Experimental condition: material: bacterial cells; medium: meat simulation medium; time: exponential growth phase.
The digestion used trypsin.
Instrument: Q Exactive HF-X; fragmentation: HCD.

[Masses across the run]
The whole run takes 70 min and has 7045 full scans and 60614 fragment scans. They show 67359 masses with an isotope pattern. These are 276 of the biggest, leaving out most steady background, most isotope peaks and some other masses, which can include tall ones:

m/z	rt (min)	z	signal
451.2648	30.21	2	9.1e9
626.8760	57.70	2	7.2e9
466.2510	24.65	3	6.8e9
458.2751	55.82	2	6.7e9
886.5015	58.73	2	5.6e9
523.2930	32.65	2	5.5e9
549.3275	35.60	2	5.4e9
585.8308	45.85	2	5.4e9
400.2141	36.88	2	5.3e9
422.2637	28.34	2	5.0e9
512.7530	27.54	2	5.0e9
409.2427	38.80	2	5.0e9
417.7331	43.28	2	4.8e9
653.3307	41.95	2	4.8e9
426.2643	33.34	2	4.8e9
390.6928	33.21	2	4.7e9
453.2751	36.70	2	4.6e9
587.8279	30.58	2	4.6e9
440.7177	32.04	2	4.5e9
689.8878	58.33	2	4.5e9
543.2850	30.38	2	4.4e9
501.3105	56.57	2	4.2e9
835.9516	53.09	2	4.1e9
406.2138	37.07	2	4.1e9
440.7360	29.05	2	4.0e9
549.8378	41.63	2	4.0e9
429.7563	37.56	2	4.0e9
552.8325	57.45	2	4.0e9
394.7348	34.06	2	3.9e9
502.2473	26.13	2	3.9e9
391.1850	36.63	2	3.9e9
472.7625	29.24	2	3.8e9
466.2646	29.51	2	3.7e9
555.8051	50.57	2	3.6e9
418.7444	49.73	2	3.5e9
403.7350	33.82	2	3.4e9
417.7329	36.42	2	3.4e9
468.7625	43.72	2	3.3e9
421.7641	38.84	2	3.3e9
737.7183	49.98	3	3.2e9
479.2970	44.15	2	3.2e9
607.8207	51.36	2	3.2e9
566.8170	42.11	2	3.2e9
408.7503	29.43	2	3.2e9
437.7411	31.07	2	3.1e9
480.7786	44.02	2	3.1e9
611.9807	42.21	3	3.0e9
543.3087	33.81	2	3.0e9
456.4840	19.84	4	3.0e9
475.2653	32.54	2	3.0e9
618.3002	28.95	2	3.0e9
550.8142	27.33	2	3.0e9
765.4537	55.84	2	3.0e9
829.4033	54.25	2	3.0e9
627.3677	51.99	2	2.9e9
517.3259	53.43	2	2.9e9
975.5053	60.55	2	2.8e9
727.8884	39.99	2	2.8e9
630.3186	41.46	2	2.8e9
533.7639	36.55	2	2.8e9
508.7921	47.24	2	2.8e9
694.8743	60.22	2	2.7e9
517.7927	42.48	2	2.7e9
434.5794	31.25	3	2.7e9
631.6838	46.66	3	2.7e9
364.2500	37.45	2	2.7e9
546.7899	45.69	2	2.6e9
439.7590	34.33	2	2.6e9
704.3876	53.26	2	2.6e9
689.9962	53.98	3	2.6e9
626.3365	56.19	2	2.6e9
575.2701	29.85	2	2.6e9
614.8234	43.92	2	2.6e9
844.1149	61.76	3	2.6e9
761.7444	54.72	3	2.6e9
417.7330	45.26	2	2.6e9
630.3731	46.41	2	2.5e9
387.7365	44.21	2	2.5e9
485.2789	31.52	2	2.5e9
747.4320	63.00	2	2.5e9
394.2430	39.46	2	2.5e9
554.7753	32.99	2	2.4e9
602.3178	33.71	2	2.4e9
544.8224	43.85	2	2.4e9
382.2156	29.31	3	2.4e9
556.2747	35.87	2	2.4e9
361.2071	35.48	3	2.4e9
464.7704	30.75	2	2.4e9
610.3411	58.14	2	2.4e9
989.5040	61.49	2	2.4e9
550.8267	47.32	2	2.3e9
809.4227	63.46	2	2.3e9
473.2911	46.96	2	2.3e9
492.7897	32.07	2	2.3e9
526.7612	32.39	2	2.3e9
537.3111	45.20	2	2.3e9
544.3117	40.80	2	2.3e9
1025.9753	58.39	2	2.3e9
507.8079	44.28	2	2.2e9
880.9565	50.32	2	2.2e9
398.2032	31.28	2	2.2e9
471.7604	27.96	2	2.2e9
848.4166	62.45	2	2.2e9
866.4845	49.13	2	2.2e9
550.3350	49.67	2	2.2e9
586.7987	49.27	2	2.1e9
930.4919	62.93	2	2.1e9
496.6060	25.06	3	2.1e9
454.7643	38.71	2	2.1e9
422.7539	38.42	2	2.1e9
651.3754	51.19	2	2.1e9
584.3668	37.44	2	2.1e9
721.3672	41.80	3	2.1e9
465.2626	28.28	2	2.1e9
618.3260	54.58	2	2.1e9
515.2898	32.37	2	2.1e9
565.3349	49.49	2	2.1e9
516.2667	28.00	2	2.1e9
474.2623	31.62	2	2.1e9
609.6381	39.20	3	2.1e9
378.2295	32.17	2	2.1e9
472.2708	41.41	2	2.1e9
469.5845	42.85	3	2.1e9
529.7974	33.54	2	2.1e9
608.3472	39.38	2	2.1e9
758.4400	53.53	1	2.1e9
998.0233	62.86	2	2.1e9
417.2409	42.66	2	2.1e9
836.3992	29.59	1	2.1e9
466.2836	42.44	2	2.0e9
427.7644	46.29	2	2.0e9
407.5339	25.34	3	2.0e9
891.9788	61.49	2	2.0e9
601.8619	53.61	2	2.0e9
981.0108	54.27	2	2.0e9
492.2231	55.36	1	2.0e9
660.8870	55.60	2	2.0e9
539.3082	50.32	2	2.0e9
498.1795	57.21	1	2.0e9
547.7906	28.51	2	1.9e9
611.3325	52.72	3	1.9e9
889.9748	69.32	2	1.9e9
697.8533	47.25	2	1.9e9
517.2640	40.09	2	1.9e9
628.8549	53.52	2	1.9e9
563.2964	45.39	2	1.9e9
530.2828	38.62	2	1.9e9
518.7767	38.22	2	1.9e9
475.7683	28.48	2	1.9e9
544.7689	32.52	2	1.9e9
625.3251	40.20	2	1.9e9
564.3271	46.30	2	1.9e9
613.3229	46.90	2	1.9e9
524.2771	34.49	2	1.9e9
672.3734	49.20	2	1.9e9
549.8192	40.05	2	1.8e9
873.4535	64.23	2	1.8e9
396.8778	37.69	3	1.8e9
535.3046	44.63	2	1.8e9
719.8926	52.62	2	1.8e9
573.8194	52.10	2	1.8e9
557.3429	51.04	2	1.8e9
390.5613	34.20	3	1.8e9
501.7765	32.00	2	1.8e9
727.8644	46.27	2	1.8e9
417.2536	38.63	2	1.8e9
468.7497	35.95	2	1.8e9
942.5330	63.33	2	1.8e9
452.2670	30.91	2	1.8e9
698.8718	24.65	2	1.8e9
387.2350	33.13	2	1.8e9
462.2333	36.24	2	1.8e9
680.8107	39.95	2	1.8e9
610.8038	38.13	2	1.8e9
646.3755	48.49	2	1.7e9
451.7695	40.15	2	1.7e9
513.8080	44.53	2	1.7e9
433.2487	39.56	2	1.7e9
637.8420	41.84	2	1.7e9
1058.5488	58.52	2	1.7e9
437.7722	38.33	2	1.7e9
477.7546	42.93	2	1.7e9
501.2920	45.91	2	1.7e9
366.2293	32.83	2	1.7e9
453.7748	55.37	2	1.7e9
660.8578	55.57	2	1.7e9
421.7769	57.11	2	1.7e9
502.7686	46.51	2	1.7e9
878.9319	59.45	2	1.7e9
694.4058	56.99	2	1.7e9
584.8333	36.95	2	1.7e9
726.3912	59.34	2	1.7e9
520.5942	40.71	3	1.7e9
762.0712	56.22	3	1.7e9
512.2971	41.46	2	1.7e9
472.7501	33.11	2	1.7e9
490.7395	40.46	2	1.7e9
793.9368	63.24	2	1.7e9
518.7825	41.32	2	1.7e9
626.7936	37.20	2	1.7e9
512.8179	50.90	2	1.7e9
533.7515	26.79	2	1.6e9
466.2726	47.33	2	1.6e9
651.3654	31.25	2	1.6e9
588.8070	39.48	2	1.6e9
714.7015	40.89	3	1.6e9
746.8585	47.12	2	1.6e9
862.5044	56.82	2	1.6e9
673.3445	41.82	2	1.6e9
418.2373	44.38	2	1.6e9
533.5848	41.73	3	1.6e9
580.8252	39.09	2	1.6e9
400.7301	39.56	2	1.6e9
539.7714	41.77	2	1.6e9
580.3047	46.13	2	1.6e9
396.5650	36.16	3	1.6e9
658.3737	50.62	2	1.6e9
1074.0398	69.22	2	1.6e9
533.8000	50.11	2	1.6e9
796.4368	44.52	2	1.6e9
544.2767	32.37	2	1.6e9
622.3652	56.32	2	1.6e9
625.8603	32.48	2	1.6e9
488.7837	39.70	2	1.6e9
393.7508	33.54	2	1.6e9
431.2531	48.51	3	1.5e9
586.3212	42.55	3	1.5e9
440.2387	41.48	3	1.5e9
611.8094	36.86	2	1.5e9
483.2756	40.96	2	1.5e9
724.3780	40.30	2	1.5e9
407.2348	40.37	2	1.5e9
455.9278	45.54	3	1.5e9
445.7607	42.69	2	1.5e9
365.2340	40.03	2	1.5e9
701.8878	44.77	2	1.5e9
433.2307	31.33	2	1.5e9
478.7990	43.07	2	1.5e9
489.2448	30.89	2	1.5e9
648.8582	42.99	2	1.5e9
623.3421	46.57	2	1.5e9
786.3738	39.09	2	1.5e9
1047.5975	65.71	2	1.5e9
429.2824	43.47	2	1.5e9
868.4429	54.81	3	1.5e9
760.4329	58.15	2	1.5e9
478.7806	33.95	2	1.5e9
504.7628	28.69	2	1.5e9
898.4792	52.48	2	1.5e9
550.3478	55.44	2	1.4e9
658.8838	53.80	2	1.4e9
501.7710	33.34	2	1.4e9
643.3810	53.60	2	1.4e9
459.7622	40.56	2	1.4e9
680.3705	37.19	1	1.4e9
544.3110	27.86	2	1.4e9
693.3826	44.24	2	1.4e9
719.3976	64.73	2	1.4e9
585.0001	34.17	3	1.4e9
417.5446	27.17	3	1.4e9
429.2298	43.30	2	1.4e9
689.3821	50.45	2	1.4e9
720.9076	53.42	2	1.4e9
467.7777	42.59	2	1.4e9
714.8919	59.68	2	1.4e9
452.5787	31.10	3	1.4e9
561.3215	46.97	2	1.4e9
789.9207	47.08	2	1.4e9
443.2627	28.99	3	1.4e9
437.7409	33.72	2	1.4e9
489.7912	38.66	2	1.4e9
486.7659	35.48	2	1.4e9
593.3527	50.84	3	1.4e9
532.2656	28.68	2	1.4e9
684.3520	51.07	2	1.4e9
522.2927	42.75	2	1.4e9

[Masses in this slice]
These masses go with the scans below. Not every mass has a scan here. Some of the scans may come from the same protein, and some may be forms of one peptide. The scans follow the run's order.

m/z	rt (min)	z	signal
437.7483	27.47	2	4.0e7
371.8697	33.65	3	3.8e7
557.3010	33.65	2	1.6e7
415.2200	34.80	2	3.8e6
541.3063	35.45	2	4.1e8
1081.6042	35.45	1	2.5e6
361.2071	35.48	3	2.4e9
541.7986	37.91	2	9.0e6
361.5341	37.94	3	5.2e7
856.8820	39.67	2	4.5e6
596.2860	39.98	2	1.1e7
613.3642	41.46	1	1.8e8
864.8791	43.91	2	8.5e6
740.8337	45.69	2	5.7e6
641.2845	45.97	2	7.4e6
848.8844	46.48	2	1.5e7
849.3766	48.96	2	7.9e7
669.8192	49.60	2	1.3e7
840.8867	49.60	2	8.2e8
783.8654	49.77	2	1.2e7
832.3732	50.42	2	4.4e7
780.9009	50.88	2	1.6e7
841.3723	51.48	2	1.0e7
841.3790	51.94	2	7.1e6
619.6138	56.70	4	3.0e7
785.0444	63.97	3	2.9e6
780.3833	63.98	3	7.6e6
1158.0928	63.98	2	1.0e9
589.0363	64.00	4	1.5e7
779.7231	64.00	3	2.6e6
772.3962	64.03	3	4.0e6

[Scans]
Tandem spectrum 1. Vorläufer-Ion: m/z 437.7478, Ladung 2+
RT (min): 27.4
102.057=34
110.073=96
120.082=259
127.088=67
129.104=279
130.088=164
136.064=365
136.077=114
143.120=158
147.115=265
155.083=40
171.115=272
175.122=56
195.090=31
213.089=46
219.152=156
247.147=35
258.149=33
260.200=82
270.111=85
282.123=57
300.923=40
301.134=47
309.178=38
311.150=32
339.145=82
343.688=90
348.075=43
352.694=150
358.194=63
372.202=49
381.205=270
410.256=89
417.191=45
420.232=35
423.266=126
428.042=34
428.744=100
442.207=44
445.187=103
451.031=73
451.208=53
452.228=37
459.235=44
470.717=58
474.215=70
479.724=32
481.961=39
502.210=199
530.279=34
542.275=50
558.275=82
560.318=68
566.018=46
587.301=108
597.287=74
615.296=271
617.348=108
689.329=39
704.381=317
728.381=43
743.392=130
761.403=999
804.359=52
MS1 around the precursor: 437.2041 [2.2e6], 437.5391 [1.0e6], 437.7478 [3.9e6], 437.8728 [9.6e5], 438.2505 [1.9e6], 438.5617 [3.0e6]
Interpreted peaks:
ion	m/z
y1 +K	147.115
y2 +L	260.200
y3 +Y	423.266
y5 +GH	617.348
y5++	309.178
y6 +S	704.381
y6++	352.694
y7 +G	761.403
y7++	381.205
b2 +LG	171.115
b3 +S	258.149
b5 +GH	452.228
b6 +Y	615.296
b7 +L	728.381
y1-H2O	129.104
y1-NH3	130.088
y6-H2O++	343.688
y7-H2O	743.392
y7-H2O++	372.202
b6-H2O	597.287
a2	143.120
a6	587.301
prec-H2O++	428.744
internal GH	195.090
internal SGH	282.123
internal HY	301.134
internal GSGH	339.145
internal SGHY	445.187
Imm-H	110.073
Imm-Y	136.077
Proposed peptide: LGSGHYLK
Probability correct: 0.99

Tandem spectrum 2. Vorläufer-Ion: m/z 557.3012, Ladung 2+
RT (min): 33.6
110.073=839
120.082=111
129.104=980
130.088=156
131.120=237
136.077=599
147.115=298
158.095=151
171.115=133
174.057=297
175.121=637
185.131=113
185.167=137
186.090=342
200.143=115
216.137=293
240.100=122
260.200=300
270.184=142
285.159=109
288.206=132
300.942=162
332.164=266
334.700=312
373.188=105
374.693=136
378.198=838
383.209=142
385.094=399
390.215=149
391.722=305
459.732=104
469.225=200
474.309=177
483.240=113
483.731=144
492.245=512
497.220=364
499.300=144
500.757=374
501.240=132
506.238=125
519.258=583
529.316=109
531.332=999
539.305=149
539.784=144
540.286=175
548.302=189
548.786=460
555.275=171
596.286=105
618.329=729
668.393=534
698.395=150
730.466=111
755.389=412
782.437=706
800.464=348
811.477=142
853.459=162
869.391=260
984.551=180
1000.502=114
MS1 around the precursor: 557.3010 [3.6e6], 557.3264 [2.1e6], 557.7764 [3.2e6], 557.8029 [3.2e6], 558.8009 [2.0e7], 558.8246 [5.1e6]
Interpreted peaks:
ion	m/z
y1 +R	175.121
y2 +I	288.206
y4 +SV	474.309
y5 +G	531.332
y6 +H	668.393
y6++	334.700
y7 +N	782.437
y7++	391.722
y8 +W(diox)	1000.502
y8++	500.757
b2 +LW(diox)	332.164
y1-NH3	158.095
y7-NH3++	383.209
y8-NH3++	492.245
prec-NH3++	548.786
Imm-H	110.073
Proposed peptide: LW(diox)NHGSVIR
Probability correct: 0.90

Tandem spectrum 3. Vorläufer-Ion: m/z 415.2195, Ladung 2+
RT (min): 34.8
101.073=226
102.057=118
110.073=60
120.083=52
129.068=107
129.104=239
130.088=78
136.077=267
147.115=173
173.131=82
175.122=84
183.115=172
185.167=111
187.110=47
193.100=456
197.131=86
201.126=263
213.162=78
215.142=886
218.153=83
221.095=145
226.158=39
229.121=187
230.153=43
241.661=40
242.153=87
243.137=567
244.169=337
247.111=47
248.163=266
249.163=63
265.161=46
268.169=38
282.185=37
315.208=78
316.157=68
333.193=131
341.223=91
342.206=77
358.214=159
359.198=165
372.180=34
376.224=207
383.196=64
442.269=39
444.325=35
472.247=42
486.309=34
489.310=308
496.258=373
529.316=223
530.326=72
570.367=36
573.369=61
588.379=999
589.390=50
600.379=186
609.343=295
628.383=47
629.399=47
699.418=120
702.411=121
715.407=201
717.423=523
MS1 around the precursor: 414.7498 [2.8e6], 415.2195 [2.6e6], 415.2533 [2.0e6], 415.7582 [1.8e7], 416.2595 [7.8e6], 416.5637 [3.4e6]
Interpreted peaks:
ion	m/z
y1 +R	175.122
y3 +TG	333.193
y4 +Y	496.258
y5 +L	609.343
b2 +GY	221.095
a2	193.100
Imm-Y	136.077
Proposed peptide: GYLYTGR
Probability correct: 0.45
Other candidates: anything else, 0.55

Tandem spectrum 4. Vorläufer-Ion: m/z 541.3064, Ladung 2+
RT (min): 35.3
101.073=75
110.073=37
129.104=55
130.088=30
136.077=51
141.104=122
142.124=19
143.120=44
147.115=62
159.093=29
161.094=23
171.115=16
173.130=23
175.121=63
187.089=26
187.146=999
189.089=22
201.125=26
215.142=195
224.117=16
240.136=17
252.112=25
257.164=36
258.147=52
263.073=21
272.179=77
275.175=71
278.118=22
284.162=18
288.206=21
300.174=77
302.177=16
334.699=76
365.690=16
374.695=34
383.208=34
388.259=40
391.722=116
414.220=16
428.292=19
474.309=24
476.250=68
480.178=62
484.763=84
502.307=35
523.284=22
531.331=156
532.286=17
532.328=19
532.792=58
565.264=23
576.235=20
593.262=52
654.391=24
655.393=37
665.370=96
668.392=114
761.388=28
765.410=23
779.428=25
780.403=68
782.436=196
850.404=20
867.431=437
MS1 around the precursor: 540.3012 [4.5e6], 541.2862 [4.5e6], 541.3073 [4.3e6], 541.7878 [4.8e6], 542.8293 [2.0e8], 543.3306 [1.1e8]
Against scan 2, the neutral mass is about 31.99 Da lighter. The peaks in common include scan 2's y1, y2, y4, y5, y6, y6++, y7 and y7++. Moved by the same mass, divided by the ion's charge: that scan's b2 to 300.174, y8++ to 484.763.
Interpreted peaks:
ion	m/z
y1 +R	175.121
y2 +I	288.206
y4 +SV	474.309
y5 +G	531.331
y6 +H	668.392
y6++	334.699
y7 +N	782.436
y7++	391.722
y8++ +W	484.763
b2 +LW	300.174
b3 +N	414.220
y5-H2O++	257.164
y7-NH3	765.410
y7-NH3++	383.208
y8-NH3++	476.250
a2	272.179
prec-NH3++	532.792
Imm-H	110.073
Imm-W	159.093
Proposed peptide: LWNHGSVIR
Probability correct: 0.99

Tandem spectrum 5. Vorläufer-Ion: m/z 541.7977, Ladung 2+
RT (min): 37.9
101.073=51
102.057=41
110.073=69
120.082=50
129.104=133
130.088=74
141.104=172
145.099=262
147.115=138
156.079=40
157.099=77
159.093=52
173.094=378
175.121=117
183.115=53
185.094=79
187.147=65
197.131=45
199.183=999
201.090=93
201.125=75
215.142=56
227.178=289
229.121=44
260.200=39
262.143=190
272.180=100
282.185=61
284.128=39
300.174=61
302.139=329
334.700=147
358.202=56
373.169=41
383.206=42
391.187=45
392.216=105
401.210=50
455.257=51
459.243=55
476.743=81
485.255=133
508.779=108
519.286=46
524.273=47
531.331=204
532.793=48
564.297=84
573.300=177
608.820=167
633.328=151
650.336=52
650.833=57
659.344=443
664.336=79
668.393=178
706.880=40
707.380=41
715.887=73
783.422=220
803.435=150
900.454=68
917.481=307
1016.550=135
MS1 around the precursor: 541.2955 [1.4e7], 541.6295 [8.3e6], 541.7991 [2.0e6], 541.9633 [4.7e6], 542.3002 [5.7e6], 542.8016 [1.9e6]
Relative to scan 4, this peptide measures about 0.98 Da heavier. Shared peaks include scan 4's b2, y1, y5, y6 and y6++. Moved by the same mass, divided by the ion's charge: that scan's y7 to 783.422, y7++ to 392.216, y8++ to 485.255.
Interpreted peaks:
ion	m/z
y1 +R	175.121
y5	531.331
y6 +H	668.393
y6++	334.700
y7 +N(deam)	783.422
y7++	392.216
y8++ +W	485.255
b2 +LW	300.174
y7-H2O++	383.206
y8-NH3++	476.743
a2	272.180
prec-H2O++	532.793
Imm-H	110.073
Imm-W	159.093
Proposed peptide: LWN(deam)HGSVIR
Probability correct: 0.99

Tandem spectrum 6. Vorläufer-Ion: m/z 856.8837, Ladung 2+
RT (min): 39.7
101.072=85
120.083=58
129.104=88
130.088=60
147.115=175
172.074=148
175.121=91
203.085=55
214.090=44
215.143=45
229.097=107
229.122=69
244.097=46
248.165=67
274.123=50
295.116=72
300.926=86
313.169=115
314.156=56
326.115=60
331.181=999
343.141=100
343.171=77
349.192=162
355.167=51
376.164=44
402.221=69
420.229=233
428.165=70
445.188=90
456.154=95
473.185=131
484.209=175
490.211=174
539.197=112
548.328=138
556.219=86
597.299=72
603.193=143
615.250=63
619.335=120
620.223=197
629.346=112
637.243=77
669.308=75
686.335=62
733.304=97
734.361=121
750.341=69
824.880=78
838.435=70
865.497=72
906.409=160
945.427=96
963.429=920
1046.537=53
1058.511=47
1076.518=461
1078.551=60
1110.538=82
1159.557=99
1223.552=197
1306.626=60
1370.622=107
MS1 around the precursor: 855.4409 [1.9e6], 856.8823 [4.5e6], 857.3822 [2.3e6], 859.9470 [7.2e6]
Interpreted peaks:
ion	m/z
y1 +K	147.115
y2 +W(ox)	349.192
y3 +A	420.229
y6 +DAQ	734.361
y8 +GD	906.409
y9 +G	963.429
y10 +I	1076.518
y11 +M(ox)	1223.552
y12 +F	1370.622
b2 +NG	172.074
b3 +G	229.097
b4 +N	343.141
b5 +F	490.211
b6 +M(ox)	637.243
b7 +I	750.341
y1-H2O	129.104
y1-NH3	130.088
y2-H2O	331.181
y3-H2O	402.221
y9-H2O	945.427
y10-H2O	1058.511
y11-CH4SO	1159.557
y12-CH4SO	1306.626
b4-NH3	326.115
b5-NH3	473.185
b6-NH3	620.223
b7-CH4SO	686.335
b7-NH3	733.304
prec-CH4SO++	824.880
internal AW(ox)	274.123
internal FM(ox)	295.116
internal GGNF	376.164
Imm-Q	101.072
Imm-F	120.083
Proposed peptide: NGGNFM(ox)IGGDDAQAW(ox)K
Probability correct: 0.90

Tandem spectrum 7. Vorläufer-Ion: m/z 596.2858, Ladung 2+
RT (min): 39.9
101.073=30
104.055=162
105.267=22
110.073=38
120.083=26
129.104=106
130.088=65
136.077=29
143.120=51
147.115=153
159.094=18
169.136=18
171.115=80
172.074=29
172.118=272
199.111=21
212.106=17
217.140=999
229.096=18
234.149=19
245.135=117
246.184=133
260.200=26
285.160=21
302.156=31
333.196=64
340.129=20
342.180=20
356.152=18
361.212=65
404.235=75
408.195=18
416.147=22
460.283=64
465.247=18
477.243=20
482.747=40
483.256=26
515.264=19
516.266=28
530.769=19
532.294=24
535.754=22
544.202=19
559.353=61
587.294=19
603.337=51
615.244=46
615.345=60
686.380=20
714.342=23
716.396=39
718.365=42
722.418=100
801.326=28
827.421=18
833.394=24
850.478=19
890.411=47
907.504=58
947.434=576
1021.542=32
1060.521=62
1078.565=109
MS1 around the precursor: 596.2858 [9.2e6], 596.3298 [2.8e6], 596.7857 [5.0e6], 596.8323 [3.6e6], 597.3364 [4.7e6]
Interpreted peaks:
ion	m/z
y1 +K	147.115
y2 +W	333.196
y3 +A	404.235
y4 +Q	532.294
y5 +A	603.337
y6 +D	718.365
y7 +D	833.394
y8 +G	890.411
y9 +G	947.434
y10 +I	1060.521
y10++	530.769
b2 +MI	245.135
b3 +G	302.156
y1-H2O	129.104
y1-NH3	130.088
y4-NH3	515.264
y7-H2O++	408.195
a2	217.140
internal IG-CO	143.120
internal IG	171.115
Imm-Q	101.073
Imm-M	104.055
Imm-W	159.094
Proposed peptide: MIGGDDAQAWK
Probability correct: 0.99

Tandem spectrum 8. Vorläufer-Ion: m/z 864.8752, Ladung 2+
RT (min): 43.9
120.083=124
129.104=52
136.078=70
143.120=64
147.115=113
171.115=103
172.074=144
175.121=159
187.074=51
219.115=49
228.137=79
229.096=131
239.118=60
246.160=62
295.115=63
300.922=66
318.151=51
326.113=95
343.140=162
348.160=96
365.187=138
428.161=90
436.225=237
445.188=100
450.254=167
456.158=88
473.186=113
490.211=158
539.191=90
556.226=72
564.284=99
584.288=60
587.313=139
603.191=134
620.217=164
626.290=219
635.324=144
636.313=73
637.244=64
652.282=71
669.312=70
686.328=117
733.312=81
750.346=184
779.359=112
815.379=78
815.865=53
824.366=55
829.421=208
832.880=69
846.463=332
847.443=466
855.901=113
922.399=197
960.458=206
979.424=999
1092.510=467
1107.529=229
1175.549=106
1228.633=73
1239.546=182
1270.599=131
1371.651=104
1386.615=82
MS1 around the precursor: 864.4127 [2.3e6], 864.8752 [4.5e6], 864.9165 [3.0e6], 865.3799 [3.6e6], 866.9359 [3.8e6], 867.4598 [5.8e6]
Against scan 6, the neutral mass is about 15.98 Da heavier. The peaks in common include scan 6's b2, b3, b4, b5, b6 and y1. Shifted by that mass: scan 6's y6 to 750.346, y8 to 922.399, y9 to 979.424, y10 to 1092.510, y11 to 1239.546.
Interpreted peaks:
ion	m/z
y1 +K	147.115
y2 +W(diox)	365.187
y3 +A	436.225
y4 +Q	564.284
y5 +A	635.324
y6 +D	750.346
y8 +GD	922.399
y9 +G	979.424
y10 +I	1092.510
y11 +M(ox)	1239.546
y12 +F	1386.615
b2 +NG	172.074
b3 +G	229.096
b4 +N	343.140
b5 +F	490.211
b6 +M(ox)	637.244
y1-H2O	129.104
y2-NH3	348.160
y11-CH4SO	1175.549
b4-NH3	326.113
b5-NH3	473.186
b6-NH3	620.217
b7-NH3	733.312
prec-CH4SO++	832.880
internal IG-CO	143.120
internal IG	171.115
internal DA	187.074
internal IGG	228.137
internal FM(ox)	295.115
internal M(ox)IG	318.151
Imm-F	120.083
Proposed peptide: NGGNFM(ox)IGGDDAQAW(diox)K
Probability correct: 0.90

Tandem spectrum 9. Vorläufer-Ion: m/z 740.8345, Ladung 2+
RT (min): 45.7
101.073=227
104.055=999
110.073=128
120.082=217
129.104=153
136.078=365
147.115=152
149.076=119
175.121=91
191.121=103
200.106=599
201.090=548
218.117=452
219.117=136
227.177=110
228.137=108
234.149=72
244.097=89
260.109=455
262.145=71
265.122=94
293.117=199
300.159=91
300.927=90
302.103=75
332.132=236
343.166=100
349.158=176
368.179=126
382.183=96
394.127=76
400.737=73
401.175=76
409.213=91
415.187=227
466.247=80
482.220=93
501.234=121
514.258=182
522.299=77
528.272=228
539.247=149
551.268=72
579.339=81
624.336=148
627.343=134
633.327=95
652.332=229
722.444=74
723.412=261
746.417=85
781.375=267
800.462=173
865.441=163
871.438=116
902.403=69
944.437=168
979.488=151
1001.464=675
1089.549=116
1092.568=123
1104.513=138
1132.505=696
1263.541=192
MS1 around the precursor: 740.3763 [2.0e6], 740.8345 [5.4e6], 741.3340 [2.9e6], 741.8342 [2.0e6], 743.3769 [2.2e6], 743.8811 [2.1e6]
Interpreted peaks:
ion	m/z
y2 +QA	218.117
y3 +M	349.158
b3 +MVH	368.179
b4 +N	482.220
b5 +G	539.247
b6 +I	652.332
b7 +E	781.375
b8 +Y	944.437
b9 +G	1001.464
b9++	501.234
b10 +M	1132.505
b11 +M	1263.541
y2-H2O	200.106
y2-NH3	201.090
y3-NH3	332.132
b7-H2O++	382.183
a6	624.336
a10	1104.513
internal MQ	260.109
internal EY-CO	265.122
internal EY	293.117
internal GIE	300.159
Imm-Q	101.073
Imm-M	104.055
Imm-H	110.073
Imm-Y	136.078
Proposed peptide: MVHNGIEYGMMQA
Probability correct: 0.99

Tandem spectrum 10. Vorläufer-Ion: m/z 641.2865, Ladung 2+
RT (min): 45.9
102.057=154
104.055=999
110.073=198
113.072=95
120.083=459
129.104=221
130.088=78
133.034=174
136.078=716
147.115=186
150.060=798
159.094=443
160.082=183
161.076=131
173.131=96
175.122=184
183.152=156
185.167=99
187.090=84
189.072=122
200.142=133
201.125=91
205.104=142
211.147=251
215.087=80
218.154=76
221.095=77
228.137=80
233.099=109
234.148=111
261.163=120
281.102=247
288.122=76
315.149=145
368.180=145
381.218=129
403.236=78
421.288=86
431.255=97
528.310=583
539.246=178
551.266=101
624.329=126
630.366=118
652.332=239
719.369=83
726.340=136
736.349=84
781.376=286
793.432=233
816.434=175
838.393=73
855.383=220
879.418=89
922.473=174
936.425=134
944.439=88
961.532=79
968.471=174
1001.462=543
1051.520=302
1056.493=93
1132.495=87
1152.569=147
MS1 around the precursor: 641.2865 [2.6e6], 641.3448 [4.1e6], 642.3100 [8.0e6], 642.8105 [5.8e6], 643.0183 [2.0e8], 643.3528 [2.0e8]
Relative to scan 9, this peptide measures about 199.10 Da lighter. Recurring here: scan 9's b3, b5, b6, b7, b8, b9 and b10. Moved by the same mass: that scan's y3 to 150.060 (y1 here).
Interpreted peaks:
ion	m/z
y1 +M	150.060
y2 +M	281.102
b3 +MVH	368.180
b5 +NG	539.246
b6 +I	652.332
b7 +E	781.376
b8 +Y	944.439
b9 +G	1001.462
b10 +M	1132.495
Imm-E	102.057
Imm-M	104.055
Imm-H	110.073
Imm-Y	136.078
Proposed peptide: MVHNGIEYGMM
Probability correct: 0.99

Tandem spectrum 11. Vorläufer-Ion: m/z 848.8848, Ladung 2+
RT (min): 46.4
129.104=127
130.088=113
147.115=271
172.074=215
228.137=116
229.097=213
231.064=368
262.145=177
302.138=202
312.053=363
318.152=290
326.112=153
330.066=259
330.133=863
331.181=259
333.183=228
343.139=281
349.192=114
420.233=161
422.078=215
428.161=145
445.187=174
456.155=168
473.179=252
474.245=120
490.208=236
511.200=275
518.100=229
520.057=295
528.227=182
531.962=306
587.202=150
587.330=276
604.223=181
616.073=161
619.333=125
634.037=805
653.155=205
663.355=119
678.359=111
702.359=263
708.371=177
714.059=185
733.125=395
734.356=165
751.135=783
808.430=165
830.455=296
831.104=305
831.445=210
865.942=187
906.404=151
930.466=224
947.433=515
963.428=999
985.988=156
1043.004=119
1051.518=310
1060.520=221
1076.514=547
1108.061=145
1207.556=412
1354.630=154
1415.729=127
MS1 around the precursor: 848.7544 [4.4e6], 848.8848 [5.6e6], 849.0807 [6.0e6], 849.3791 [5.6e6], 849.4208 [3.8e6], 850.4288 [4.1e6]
Against scan 6, the neutral mass is about 16.00 Da lighter. Shared peaks include scan 6's b5, y1, y2, y3, y6, y8, y9 and y10. Moved by the same mass: that scan's y11 to 1207.556, y12 to 1354.630.
Interpreted peaks:
ion	m/z
y1 +K	147.115
y2 +W(ox)	349.192
y3 +A	420.233
y5 +AQ	619.333
y6 +D	734.356
y8 +GD	906.404
y9 +G	963.428
y10 +I	1076.514
y11 +M	1207.556
y12 +F	1354.630
b2 +NG	172.074
b3 +G	229.097
b4 +N	343.139
b5 +F	490.208
y1-H2O	129.104
y1-NH3	130.088
y2-H2O	331.181
b4-NH3	326.112
b5-NH3	473.179
b6-NH3	604.223
internal IGG	228.137
Proposed peptide: NGGNFMIGGDDAQAW(ox)K
Probability correct: 0.99

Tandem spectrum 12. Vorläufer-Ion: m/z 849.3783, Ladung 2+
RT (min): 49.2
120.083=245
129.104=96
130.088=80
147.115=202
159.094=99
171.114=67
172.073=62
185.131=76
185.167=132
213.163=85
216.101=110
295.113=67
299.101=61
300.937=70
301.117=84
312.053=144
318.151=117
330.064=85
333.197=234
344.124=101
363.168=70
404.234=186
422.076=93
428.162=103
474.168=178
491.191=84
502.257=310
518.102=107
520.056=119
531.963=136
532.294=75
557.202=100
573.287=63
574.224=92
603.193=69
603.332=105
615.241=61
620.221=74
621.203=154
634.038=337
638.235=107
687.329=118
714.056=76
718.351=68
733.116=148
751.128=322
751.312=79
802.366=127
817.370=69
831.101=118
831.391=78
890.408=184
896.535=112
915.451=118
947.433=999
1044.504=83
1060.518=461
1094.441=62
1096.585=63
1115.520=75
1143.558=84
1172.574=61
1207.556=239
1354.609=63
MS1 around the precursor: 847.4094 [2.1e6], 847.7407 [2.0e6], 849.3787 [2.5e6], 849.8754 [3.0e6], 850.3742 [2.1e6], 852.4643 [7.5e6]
Relative to scan 11, the neutral mass is about 0.99 Da heavier. The peaks in common include that scan's y1, y11 and y12. Moved by the same mass: scan 11's b4 to 344.124, b5 to 491.191.
Interpreted peaks:
ion	m/z
y1 +K	147.115
y2 +W	333.197
y3 +A	404.234
y4 +Q	532.294
y5 +A	603.332
y6 +D	718.351
y8 +GD	890.408
y9 +G	947.433
y10 +I	1060.518
y11 +M(ox)	1207.556
y12 +F	1354.609
b4	344.124
b5 +F	491.191
b6 +M(ox)	638.235
b7 +I	751.312
y1-H2O	129.104
y1-NH3	130.088
y11-CH4SO	1143.558
b5-NH3	474.168
b6-H2O	620.221
b6-NH3	621.203
prec-CH4SO++	817.370
internal IG	171.114
internal GN	172.073
internal FM(ox)	295.113
internal M(ox)IG	318.151
Imm-F	120.083
Imm-W	159.094
Proposed peptide: N(deam)GGNFM(ox)IGGDDAQAWK
Probability correct: 0.75
Other candidates: NGGN(deam)FM(ox)IGGDDAQAWK, 0.25
The peaks do not settle the modification site.

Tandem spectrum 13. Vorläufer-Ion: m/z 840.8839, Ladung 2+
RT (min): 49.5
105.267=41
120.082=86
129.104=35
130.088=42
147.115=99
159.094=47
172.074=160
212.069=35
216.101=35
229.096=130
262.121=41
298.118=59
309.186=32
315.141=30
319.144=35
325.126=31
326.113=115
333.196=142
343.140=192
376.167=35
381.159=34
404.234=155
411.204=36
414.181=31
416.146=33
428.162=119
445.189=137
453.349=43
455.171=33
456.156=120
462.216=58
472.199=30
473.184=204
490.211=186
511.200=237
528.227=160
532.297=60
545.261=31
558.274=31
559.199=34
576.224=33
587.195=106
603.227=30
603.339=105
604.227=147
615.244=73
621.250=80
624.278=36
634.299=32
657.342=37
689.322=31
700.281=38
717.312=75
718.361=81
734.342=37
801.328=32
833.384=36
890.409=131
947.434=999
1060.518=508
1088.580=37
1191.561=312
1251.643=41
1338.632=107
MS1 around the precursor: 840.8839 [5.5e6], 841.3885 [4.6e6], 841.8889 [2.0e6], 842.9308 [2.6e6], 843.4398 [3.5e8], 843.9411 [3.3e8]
Relative to scan 11, the neutral mass is about 16.00 Da lighter. Shared peaks include that scan's b2, b3, b4, b5 and y1. Moved by the same mass: that scan's y2 to 333.196, y3 to 404.234, y6 to 718.361, y8 to 890.409, y9 to 947.434.
Interpreted peaks:
ion	m/z
y1 +K	147.115
y2 +W	333.196
y3 +A	404.234
y4 +Q	532.297
y6 +DA	718.361
y7 +D	833.384
y8 +G	890.409
y9 +G	947.434
y10 +I	1060.518
y11 +M	1191.561
y12 +F	1338.632
b2 +NG	172.074
b3 +G	229.096
b4 +N	343.140
b5 +F	490.211
b6 +M	621.250
b7 +I	734.342
y1-H2O	129.104
y1-NH3	130.088
b3-NH3	212.069
b4-H2O	325.126
b4-NH3	326.113
b5-H2O	472.199
b5-NH3	473.184
b6-NH3	604.227
b7-NH3	717.312
a5	462.216
internal NF	262.121
internal GNF	319.144
internal GGNF	376.167
Imm-F	120.082
Imm-W	159.094
Proposed peptide: NGGNFMIGGDDAQAWK
Probability correct: 0.99

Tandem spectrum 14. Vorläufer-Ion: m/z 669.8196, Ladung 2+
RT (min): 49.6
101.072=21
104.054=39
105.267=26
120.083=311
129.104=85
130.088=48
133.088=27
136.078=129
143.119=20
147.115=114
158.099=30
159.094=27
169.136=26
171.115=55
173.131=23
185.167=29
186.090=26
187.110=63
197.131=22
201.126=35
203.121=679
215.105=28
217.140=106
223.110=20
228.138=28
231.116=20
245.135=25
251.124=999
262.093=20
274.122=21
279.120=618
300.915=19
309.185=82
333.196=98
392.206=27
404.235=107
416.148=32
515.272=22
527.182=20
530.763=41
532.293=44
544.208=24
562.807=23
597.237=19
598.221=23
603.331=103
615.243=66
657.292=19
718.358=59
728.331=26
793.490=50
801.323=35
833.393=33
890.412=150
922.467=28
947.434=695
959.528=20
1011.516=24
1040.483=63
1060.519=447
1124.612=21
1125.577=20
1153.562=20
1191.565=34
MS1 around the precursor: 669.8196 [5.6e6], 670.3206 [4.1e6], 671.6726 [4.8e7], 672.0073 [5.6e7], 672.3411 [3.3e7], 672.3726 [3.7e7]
Relative to scan 7, this peptide measures about 147.07 Da heavier. The peaks in common include scan 7's y4, y5, y6, y7, y8, y9, y10 and y10++. Shifted by that mass: scan 7's b2 to 392.206 (b3 here).
Interpreted peaks:
ion	m/z
y1 +K	147.115
y2 +W	333.196
y3 +A	404.235
y4 +Q	532.293
y5 +A	603.331
y6 +D	718.358
y7 +D	833.393
y8 +G	890.412
y9 +G	947.434
y10 +I	1060.519
y10++	530.763
y11 +M	1191.565
b2 +FM	279.120
b3 +I	392.206
y1-H2O	129.104
y1-NH3	130.088
y4-NH3	515.272
a2	251.124
internal IG-CO	143.119
internal IG	171.115
internal MI-CO	217.140
internal IGG	228.138
internal MI	245.135
Imm-Q	101.072
Imm-M	104.054
Imm-F	120.083
Imm-W	159.094
Proposed peptide: FMIGGDDAQAWK
Probability correct: 0.99

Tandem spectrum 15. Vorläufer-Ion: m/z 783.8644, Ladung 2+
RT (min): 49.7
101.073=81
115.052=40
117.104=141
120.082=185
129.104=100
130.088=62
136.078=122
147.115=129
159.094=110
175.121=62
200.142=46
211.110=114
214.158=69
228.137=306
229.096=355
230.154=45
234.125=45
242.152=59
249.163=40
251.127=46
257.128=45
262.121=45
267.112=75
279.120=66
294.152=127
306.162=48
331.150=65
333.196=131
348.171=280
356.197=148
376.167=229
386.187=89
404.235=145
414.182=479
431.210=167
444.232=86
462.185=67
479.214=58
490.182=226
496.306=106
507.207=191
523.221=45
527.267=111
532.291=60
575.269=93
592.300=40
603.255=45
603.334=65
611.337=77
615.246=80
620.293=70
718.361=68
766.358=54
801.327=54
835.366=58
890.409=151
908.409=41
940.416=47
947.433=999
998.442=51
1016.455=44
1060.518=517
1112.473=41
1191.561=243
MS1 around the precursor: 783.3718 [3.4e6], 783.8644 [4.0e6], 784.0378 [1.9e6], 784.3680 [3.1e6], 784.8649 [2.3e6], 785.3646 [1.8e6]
Relative to scan 13, this peptide measures about 114.04 Da lighter. Recurring here: scan 13's y2, y3, y4, y6, y8, y9, y10 and y11. Shifted by that mass: that scan's b3 to 115.052 (b2 here), b4 to 229.096 (b3 here), b5 to 376.167 (b4 here), b6 to 507.207 (b5 here), b7 to 620.293 (b6 here).
Interpreted peaks:
ion	m/z
y1 +K	147.115
y2 +W	333.196
y3 +A	404.235
y4 +Q	532.291
y5 +A	603.334
y6 +D	718.361
y8 +GD	890.409
y9 +G	947.433
y10 +I	1060.518
y11 +M	1191.561
b2 +GG	115.052
b3 +N	229.096
b4 +F	376.167
b5 +M	507.207
b6 +I	620.293
y1-H2O	129.104
y1-NH3	130.088
b5-NH3	490.182
a4	348.171
a5	479.214
a6	592.300
internal IGG	228.137
internal NF-CO	234.125
internal NF	262.121
internal FM	279.120
internal QAW	386.187
Imm-Q	101.073
Imm-F	120.082
Imm-W	159.094
Proposed peptide: GGNFMIGGDDAQAWK
Probability correct: 0.99

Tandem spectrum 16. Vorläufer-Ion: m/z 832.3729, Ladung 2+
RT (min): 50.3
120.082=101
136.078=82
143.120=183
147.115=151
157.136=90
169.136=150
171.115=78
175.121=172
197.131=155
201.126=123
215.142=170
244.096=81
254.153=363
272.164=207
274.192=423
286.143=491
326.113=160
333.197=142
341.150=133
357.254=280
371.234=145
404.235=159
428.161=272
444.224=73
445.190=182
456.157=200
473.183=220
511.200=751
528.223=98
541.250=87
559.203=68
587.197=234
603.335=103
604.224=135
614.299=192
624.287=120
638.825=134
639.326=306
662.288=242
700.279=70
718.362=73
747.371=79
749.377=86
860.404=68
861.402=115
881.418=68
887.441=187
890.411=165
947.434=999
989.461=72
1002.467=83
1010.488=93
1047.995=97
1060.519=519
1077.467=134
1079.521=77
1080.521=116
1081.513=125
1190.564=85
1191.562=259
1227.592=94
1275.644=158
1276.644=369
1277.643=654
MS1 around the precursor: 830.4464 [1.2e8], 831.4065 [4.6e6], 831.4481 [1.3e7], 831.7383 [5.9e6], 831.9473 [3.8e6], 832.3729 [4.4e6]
Interpreted peaks:
ion	m/z
y1 +K	147.115
y2 +W	333.197
y3 +A	404.235
y5 +AQ	603.335
y6 +D	718.362
y8 +GD	890.411
y9 +G	947.434
y10 +I	1060.519
y11 +M	1191.562
b4	326.113
b5 +F	473.183
b6 +M	604.224
b5-NH3	456.157
b6-NH3	587.197
b7-NH3	700.279
a5	445.190
Imm-F	120.082
Proposed peptide: N(-nh3)GGNFMIGGDDAQAWK
Probability correct: 0.35
Other candidates: NGGN(-nh3)FMIGGDDAQAWK, 0.35; anything else, 0.30
The peaks do not settle the modification site.

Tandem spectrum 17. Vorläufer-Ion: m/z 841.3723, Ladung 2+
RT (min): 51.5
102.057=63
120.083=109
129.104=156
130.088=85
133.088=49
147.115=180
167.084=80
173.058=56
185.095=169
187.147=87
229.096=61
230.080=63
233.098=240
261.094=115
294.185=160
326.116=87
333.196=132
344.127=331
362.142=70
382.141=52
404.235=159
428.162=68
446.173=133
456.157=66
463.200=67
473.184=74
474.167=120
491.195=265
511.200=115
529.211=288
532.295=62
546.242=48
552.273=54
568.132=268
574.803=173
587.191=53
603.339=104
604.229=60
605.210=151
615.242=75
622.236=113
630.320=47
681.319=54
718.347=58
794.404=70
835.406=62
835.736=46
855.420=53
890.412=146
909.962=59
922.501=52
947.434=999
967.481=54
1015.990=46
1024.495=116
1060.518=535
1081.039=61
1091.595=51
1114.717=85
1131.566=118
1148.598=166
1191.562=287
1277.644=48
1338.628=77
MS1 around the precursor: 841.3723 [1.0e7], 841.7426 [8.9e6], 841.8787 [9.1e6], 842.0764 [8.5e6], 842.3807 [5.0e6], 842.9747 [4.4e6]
Relative to scan 13, this peptide measures about 0.98 Da heavier. Shared peaks include scan 13's y2, y3, y4, y8, y9, y10, y11 and y12. Moved by the same mass: scan 13's b3 to 230.080, b5 to 491.195, b6 to 622.236.
Interpreted peaks:
ion	m/z
y1 +K	147.115
y2 +W	333.196
y3 +A	404.235
y4 +Q	532.295
y8	890.412
y9 +G	947.434
y10 +I	1060.518
y11 +M	1191.562
y12 +F	1338.628
b2 +N(deam)G	173.058
b3 +G	230.080
b4 +N	344.127
b5 +F	491.195
b6 +M	622.236
y1-H2O	129.104
y1-NH3	130.088
b4-H2O	326.116
b5-H2O	473.184
b5-NH3	474.167
b6-H2O	604.229
b6-NH3	605.210
a5	463.200
internal GGN	229.096
Imm-F	120.083
Proposed peptide: N(deam)GGNFMIGGDDAQAWK
Probability correct: 0.90

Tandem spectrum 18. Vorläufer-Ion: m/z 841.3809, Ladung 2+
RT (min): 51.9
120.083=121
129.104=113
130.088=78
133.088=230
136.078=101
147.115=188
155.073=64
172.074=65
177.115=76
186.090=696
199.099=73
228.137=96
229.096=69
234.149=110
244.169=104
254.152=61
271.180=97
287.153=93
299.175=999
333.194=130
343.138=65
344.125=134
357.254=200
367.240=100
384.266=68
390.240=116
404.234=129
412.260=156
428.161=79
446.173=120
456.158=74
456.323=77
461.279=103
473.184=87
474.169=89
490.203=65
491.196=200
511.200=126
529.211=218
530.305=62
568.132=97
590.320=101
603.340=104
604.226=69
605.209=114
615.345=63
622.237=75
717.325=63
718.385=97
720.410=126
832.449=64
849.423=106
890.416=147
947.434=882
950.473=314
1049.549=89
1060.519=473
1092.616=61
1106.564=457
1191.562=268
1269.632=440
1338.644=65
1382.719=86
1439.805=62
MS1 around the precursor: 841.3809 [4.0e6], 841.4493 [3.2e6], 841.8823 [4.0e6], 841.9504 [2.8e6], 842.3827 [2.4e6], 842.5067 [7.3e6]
The same precursor as scan 17 and at about the same time. A modification may sit on another residue here, which would move the fragments between the two sites. Recurring here: scan 17's b6, y1, y2, y3, y8, y9, y10 and y11.
Interpreted peaks:
ion	m/z
y1 +K	147.115
y2 +W	333.194
y3 +A	404.234
y8	890.416
y9 +G	947.434
y10 +I	1060.519
y11 +M	1191.562
b2 +NG	172.074
b3 +G	229.096
b4 +N(deam)	344.125
b5 +F	491.196
b6 +M	622.237
y1-H2O	129.104
y1-NH3	130.088
b5-H2O	473.184
b5-NH3	474.169
b6-H2O	604.226
b6-NH3	605.209
internal IGG	228.137
Imm-F	120.083
Proposed peptide: NGGN(deam)FMIGGDDAQAWK
Probability correct: 0.85
Other candidates: N(deam)GGNFMIGGDDAQAWK, 0.10
The peaks do not settle the modification site.

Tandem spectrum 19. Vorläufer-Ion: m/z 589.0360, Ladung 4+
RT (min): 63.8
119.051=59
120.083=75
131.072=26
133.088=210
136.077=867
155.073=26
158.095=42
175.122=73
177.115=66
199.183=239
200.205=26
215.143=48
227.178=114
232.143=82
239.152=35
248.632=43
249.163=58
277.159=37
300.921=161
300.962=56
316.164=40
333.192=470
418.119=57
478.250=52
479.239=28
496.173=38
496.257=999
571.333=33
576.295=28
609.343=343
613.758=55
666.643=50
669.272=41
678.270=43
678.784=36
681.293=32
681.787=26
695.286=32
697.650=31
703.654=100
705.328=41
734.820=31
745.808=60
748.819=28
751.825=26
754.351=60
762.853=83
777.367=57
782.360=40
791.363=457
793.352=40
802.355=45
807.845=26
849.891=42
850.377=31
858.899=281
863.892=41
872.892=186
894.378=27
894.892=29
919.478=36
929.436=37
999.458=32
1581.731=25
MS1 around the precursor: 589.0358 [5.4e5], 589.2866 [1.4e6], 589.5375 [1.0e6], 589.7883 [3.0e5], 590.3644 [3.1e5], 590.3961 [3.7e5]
Interpreted peaks:
ion	m/z
y1 +R	175.122
y2 +G	232.143
y3 +T	333.192
y4 +Y	496.257
y4++	248.632
y5 +L	609.343
y15++	894.378
y17++ +PL	999.458
b2 +II	227.178
b14	1581.731
y1-NH3	158.095
y3-NH3	316.164
y4-H2O	478.250
a2	199.183
internal YL-CO	249.163
internal YL	277.159
Imm-F	120.083
Imm-Y	136.077
Proposed peptide: IIEPLFESIAEEDGYLYTGR, carrying a calcium ion in place of two protons (+37.947 Da) at an undetermined site
Probability correct: 0.40
Other candidates: anything else, 0.60

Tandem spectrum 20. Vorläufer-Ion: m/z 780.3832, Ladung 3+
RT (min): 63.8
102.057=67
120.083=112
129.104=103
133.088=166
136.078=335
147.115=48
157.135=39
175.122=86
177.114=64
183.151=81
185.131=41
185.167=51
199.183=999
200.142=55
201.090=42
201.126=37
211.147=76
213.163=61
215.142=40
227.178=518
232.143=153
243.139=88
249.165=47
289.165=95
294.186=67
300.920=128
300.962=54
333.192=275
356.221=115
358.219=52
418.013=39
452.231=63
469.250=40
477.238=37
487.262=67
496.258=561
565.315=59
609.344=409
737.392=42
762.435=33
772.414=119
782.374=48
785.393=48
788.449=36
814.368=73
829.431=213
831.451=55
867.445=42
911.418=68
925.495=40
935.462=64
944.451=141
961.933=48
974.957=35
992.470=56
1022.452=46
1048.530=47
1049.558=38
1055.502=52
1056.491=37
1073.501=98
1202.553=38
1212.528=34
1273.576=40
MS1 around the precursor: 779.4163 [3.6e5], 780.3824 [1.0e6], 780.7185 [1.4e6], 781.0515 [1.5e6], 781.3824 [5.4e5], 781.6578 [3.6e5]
Interpreted peaks: no assignments
Proposed peptide: none found

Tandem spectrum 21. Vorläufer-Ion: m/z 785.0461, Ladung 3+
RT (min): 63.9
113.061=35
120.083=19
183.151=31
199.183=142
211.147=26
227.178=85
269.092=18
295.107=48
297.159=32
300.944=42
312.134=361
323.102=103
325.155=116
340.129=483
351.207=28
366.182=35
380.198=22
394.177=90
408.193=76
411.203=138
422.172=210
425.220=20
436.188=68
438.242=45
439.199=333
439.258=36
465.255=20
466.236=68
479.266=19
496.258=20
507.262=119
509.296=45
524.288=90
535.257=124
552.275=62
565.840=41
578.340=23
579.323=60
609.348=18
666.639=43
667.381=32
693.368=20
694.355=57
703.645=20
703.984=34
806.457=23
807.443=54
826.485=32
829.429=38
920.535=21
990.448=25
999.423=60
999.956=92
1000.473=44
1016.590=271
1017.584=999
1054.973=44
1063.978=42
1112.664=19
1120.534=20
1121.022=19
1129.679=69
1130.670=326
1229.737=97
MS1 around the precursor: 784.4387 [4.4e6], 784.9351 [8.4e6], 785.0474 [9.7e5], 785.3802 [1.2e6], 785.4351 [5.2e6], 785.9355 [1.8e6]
Interpreted peaks: no assignments
Proposed peptide: unassigned

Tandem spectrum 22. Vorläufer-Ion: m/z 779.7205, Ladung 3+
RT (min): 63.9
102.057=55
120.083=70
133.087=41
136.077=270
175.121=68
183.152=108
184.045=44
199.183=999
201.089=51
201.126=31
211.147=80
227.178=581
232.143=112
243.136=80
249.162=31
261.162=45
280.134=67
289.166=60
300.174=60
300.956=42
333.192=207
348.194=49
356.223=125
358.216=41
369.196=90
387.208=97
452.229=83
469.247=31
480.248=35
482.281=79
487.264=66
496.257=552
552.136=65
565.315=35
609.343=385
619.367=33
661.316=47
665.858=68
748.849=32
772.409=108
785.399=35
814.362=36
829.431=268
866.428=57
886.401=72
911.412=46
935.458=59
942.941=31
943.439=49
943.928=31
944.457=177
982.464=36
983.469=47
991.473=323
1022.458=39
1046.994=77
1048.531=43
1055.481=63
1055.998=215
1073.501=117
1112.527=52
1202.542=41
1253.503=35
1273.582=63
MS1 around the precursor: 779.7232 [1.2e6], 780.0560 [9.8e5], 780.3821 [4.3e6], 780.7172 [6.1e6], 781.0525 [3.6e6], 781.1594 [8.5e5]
Interpreted peaks:
ion	m/z
y1 +R	175.121
y2 +G	232.143
y3 +T	333.192
y4 +Y	496.257
y5 +L	609.343
y6 +Y	772.409
y7 +G	829.431
y8 +D	944.457
y9 +E	1073.501
y10 +E	1202.542
y11 +A	1273.582
y15++	886.401
y16++ +L	942.941
y17++ +P	991.473
y17+++	661.316
y18++ +E	1055.998
b2 +II	227.178
b3 +E	356.223
y17-H2O++	982.464
y18-H2O++	1046.994
a2	199.183
internal PL-CO	183.152
internal AE	201.089
internal SI	201.126
internal PL	211.147
internal IE	243.136
internal LF	261.162
internal PLF	358.216
internal EPLF	487.264
Imm-E	102.057
Imm-F	120.083
Imm-Y	136.077
y16++ isotope	943.439
Proposed peptide: IIEPLFESIAEEDGYLYTGR + a sodium ion in place of a proton (+21.982 Da) (site open)
Probability correct: 0.90

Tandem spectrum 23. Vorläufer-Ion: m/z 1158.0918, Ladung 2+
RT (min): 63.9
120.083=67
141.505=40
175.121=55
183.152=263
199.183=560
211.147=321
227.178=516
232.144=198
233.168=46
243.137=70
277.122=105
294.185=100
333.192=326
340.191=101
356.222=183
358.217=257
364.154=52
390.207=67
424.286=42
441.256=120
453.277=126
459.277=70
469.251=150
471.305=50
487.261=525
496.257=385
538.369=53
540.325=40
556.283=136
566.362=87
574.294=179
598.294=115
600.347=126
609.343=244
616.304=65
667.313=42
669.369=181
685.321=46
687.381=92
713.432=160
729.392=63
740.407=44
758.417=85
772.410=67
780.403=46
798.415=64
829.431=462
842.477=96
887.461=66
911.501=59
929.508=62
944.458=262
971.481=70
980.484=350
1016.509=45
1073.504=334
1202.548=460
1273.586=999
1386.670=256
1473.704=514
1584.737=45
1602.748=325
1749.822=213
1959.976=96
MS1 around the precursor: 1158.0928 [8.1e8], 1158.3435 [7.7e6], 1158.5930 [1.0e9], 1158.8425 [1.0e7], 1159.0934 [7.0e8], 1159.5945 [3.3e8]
Relative to scan 22, the neutral mass is about 21.97 Da lighter. Recurring here: that scan's y4, y5, y6, y7, y8, y9, y10 and y11. Moved by the same mass, divided by the ion's charge: that scan's y17++ to 980.484.
Interpreted peaks:
ion	m/z
y1 +R	175.121
y2 +G	232.144
y3 +T	333.192
y4 +Y	496.257
y5 +L	609.343
y6 +Y	772.410
y7 +G	829.431
y8 +D	944.458
y9 +E	1073.504
y10 +E	1202.548
y11 +A	1273.586
y12 +I	1386.670
y13 +S	1473.704
y14 +E	1602.748
y15 +F	1749.822
y17++ +PL	980.484
b2 +II	227.178
b3 +E	356.222
b4 +P	453.277
b5 +L	566.362
b6 +F	713.432
b7 +E	842.477
b8 +S	929.508
y12-NH3++	685.321
y14-H2O	1584.737
y17-H2O++	971.481
b8-H2O	911.501
a2	199.183
a5	538.369
internal PL-CO	183.152
internal PL	211.147
internal IE	243.137
internal FE	277.122
internal IEP	340.191
internal PLF	358.217
internal FES	364.154
internal LFE	390.207
internal EPLF	487.261
internal PLFES	574.294
internal PLFESI	687.381
Imm-F	120.083
Proposed peptide: IIEPLFESIAEEDGYLYTGR
Probability correct: 0.99

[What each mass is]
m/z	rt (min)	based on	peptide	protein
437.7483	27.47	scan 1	LGSGHYLK	gnd
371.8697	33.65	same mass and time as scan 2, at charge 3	LW(diox)NHGSVIR	gnd
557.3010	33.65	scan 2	LW(diox)NHGSVIR	gnd
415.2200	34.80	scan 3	GYLYTGR (only a guess)	gnd, if the peptide is right
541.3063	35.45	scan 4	LWNHGSVIR	gnd
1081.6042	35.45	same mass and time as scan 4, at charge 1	LWNHGSVIR	gnd
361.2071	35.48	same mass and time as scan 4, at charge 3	LWNHGSVIR	gnd
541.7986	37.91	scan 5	LWN(deam)HGSVIR	gnd
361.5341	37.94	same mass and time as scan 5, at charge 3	LWN(deam)HGSVIR	gnd
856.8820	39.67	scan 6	NGGNFM(ox)IGGDDAQAW(ox)K	gnd
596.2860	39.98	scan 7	MIGGDDAQAWK	gnd
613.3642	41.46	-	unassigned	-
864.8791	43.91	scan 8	NGGNFM(ox)IGGDDAQAW(diox)K	gnd
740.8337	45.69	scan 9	MVHNGIEYGMMQA	gnd
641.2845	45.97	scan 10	MVHNGIEYGMM	gnd
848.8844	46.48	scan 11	NGGNFMIGGDDAQAW(ox)K	gnd
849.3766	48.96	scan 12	N(deam)GGNFM(ox)IGGDDAQAWK (site uncertain)	gnd
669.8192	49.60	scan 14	FMIGGDDAQAWK	gnd
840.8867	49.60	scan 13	NGGNFMIGGDDAQAWK	gnd
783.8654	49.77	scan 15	GGNFMIGGDDAQAWK	gnd
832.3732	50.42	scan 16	N(-nh3)GGNFMIGGDDAQAWK (only a guess)	gnd, if the peptide is right
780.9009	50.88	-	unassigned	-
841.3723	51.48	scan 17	N(deam)GGNFMIGGDDAQAWK	gnd
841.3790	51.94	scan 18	NGGN(deam)FMIGGDDAQAWK (site uncertain)	gnd
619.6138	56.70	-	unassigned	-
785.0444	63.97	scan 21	unassigned	-
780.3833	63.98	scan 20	unassigned	-
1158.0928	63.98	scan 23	IIEPLFESIAEEDGYLYTGR	gnd
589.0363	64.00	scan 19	IIEPLFESIAEEDGYLYTGR and a calcium ion in place of two protons (+37.947 Da), position not fixed by the fragments (only a guess)	gnd, if the peptide is right
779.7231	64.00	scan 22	IIEPLFESIAEEDGYLYTGR and a sodium ion in place of a proton (+21.982 Da), position not fixed by the fragments	gnd
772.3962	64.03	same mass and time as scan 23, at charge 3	IIEPLFESIAEEDGYLYTGR	gnd

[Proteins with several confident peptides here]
- Scans 1, 2, 4, 5, 6, 7, 8, 9, 10, 11, 12, 13, 14, 15, 17, 18, 22 and 23: 9 peptides of 6-phosphogluconate dehydrogenase, decarboxylating (gnd, A0A9Q3XT22). These scans cover residues 131-187 and 210-218 of its 302 residues. Scans 3, 16 and 19 may belong here too.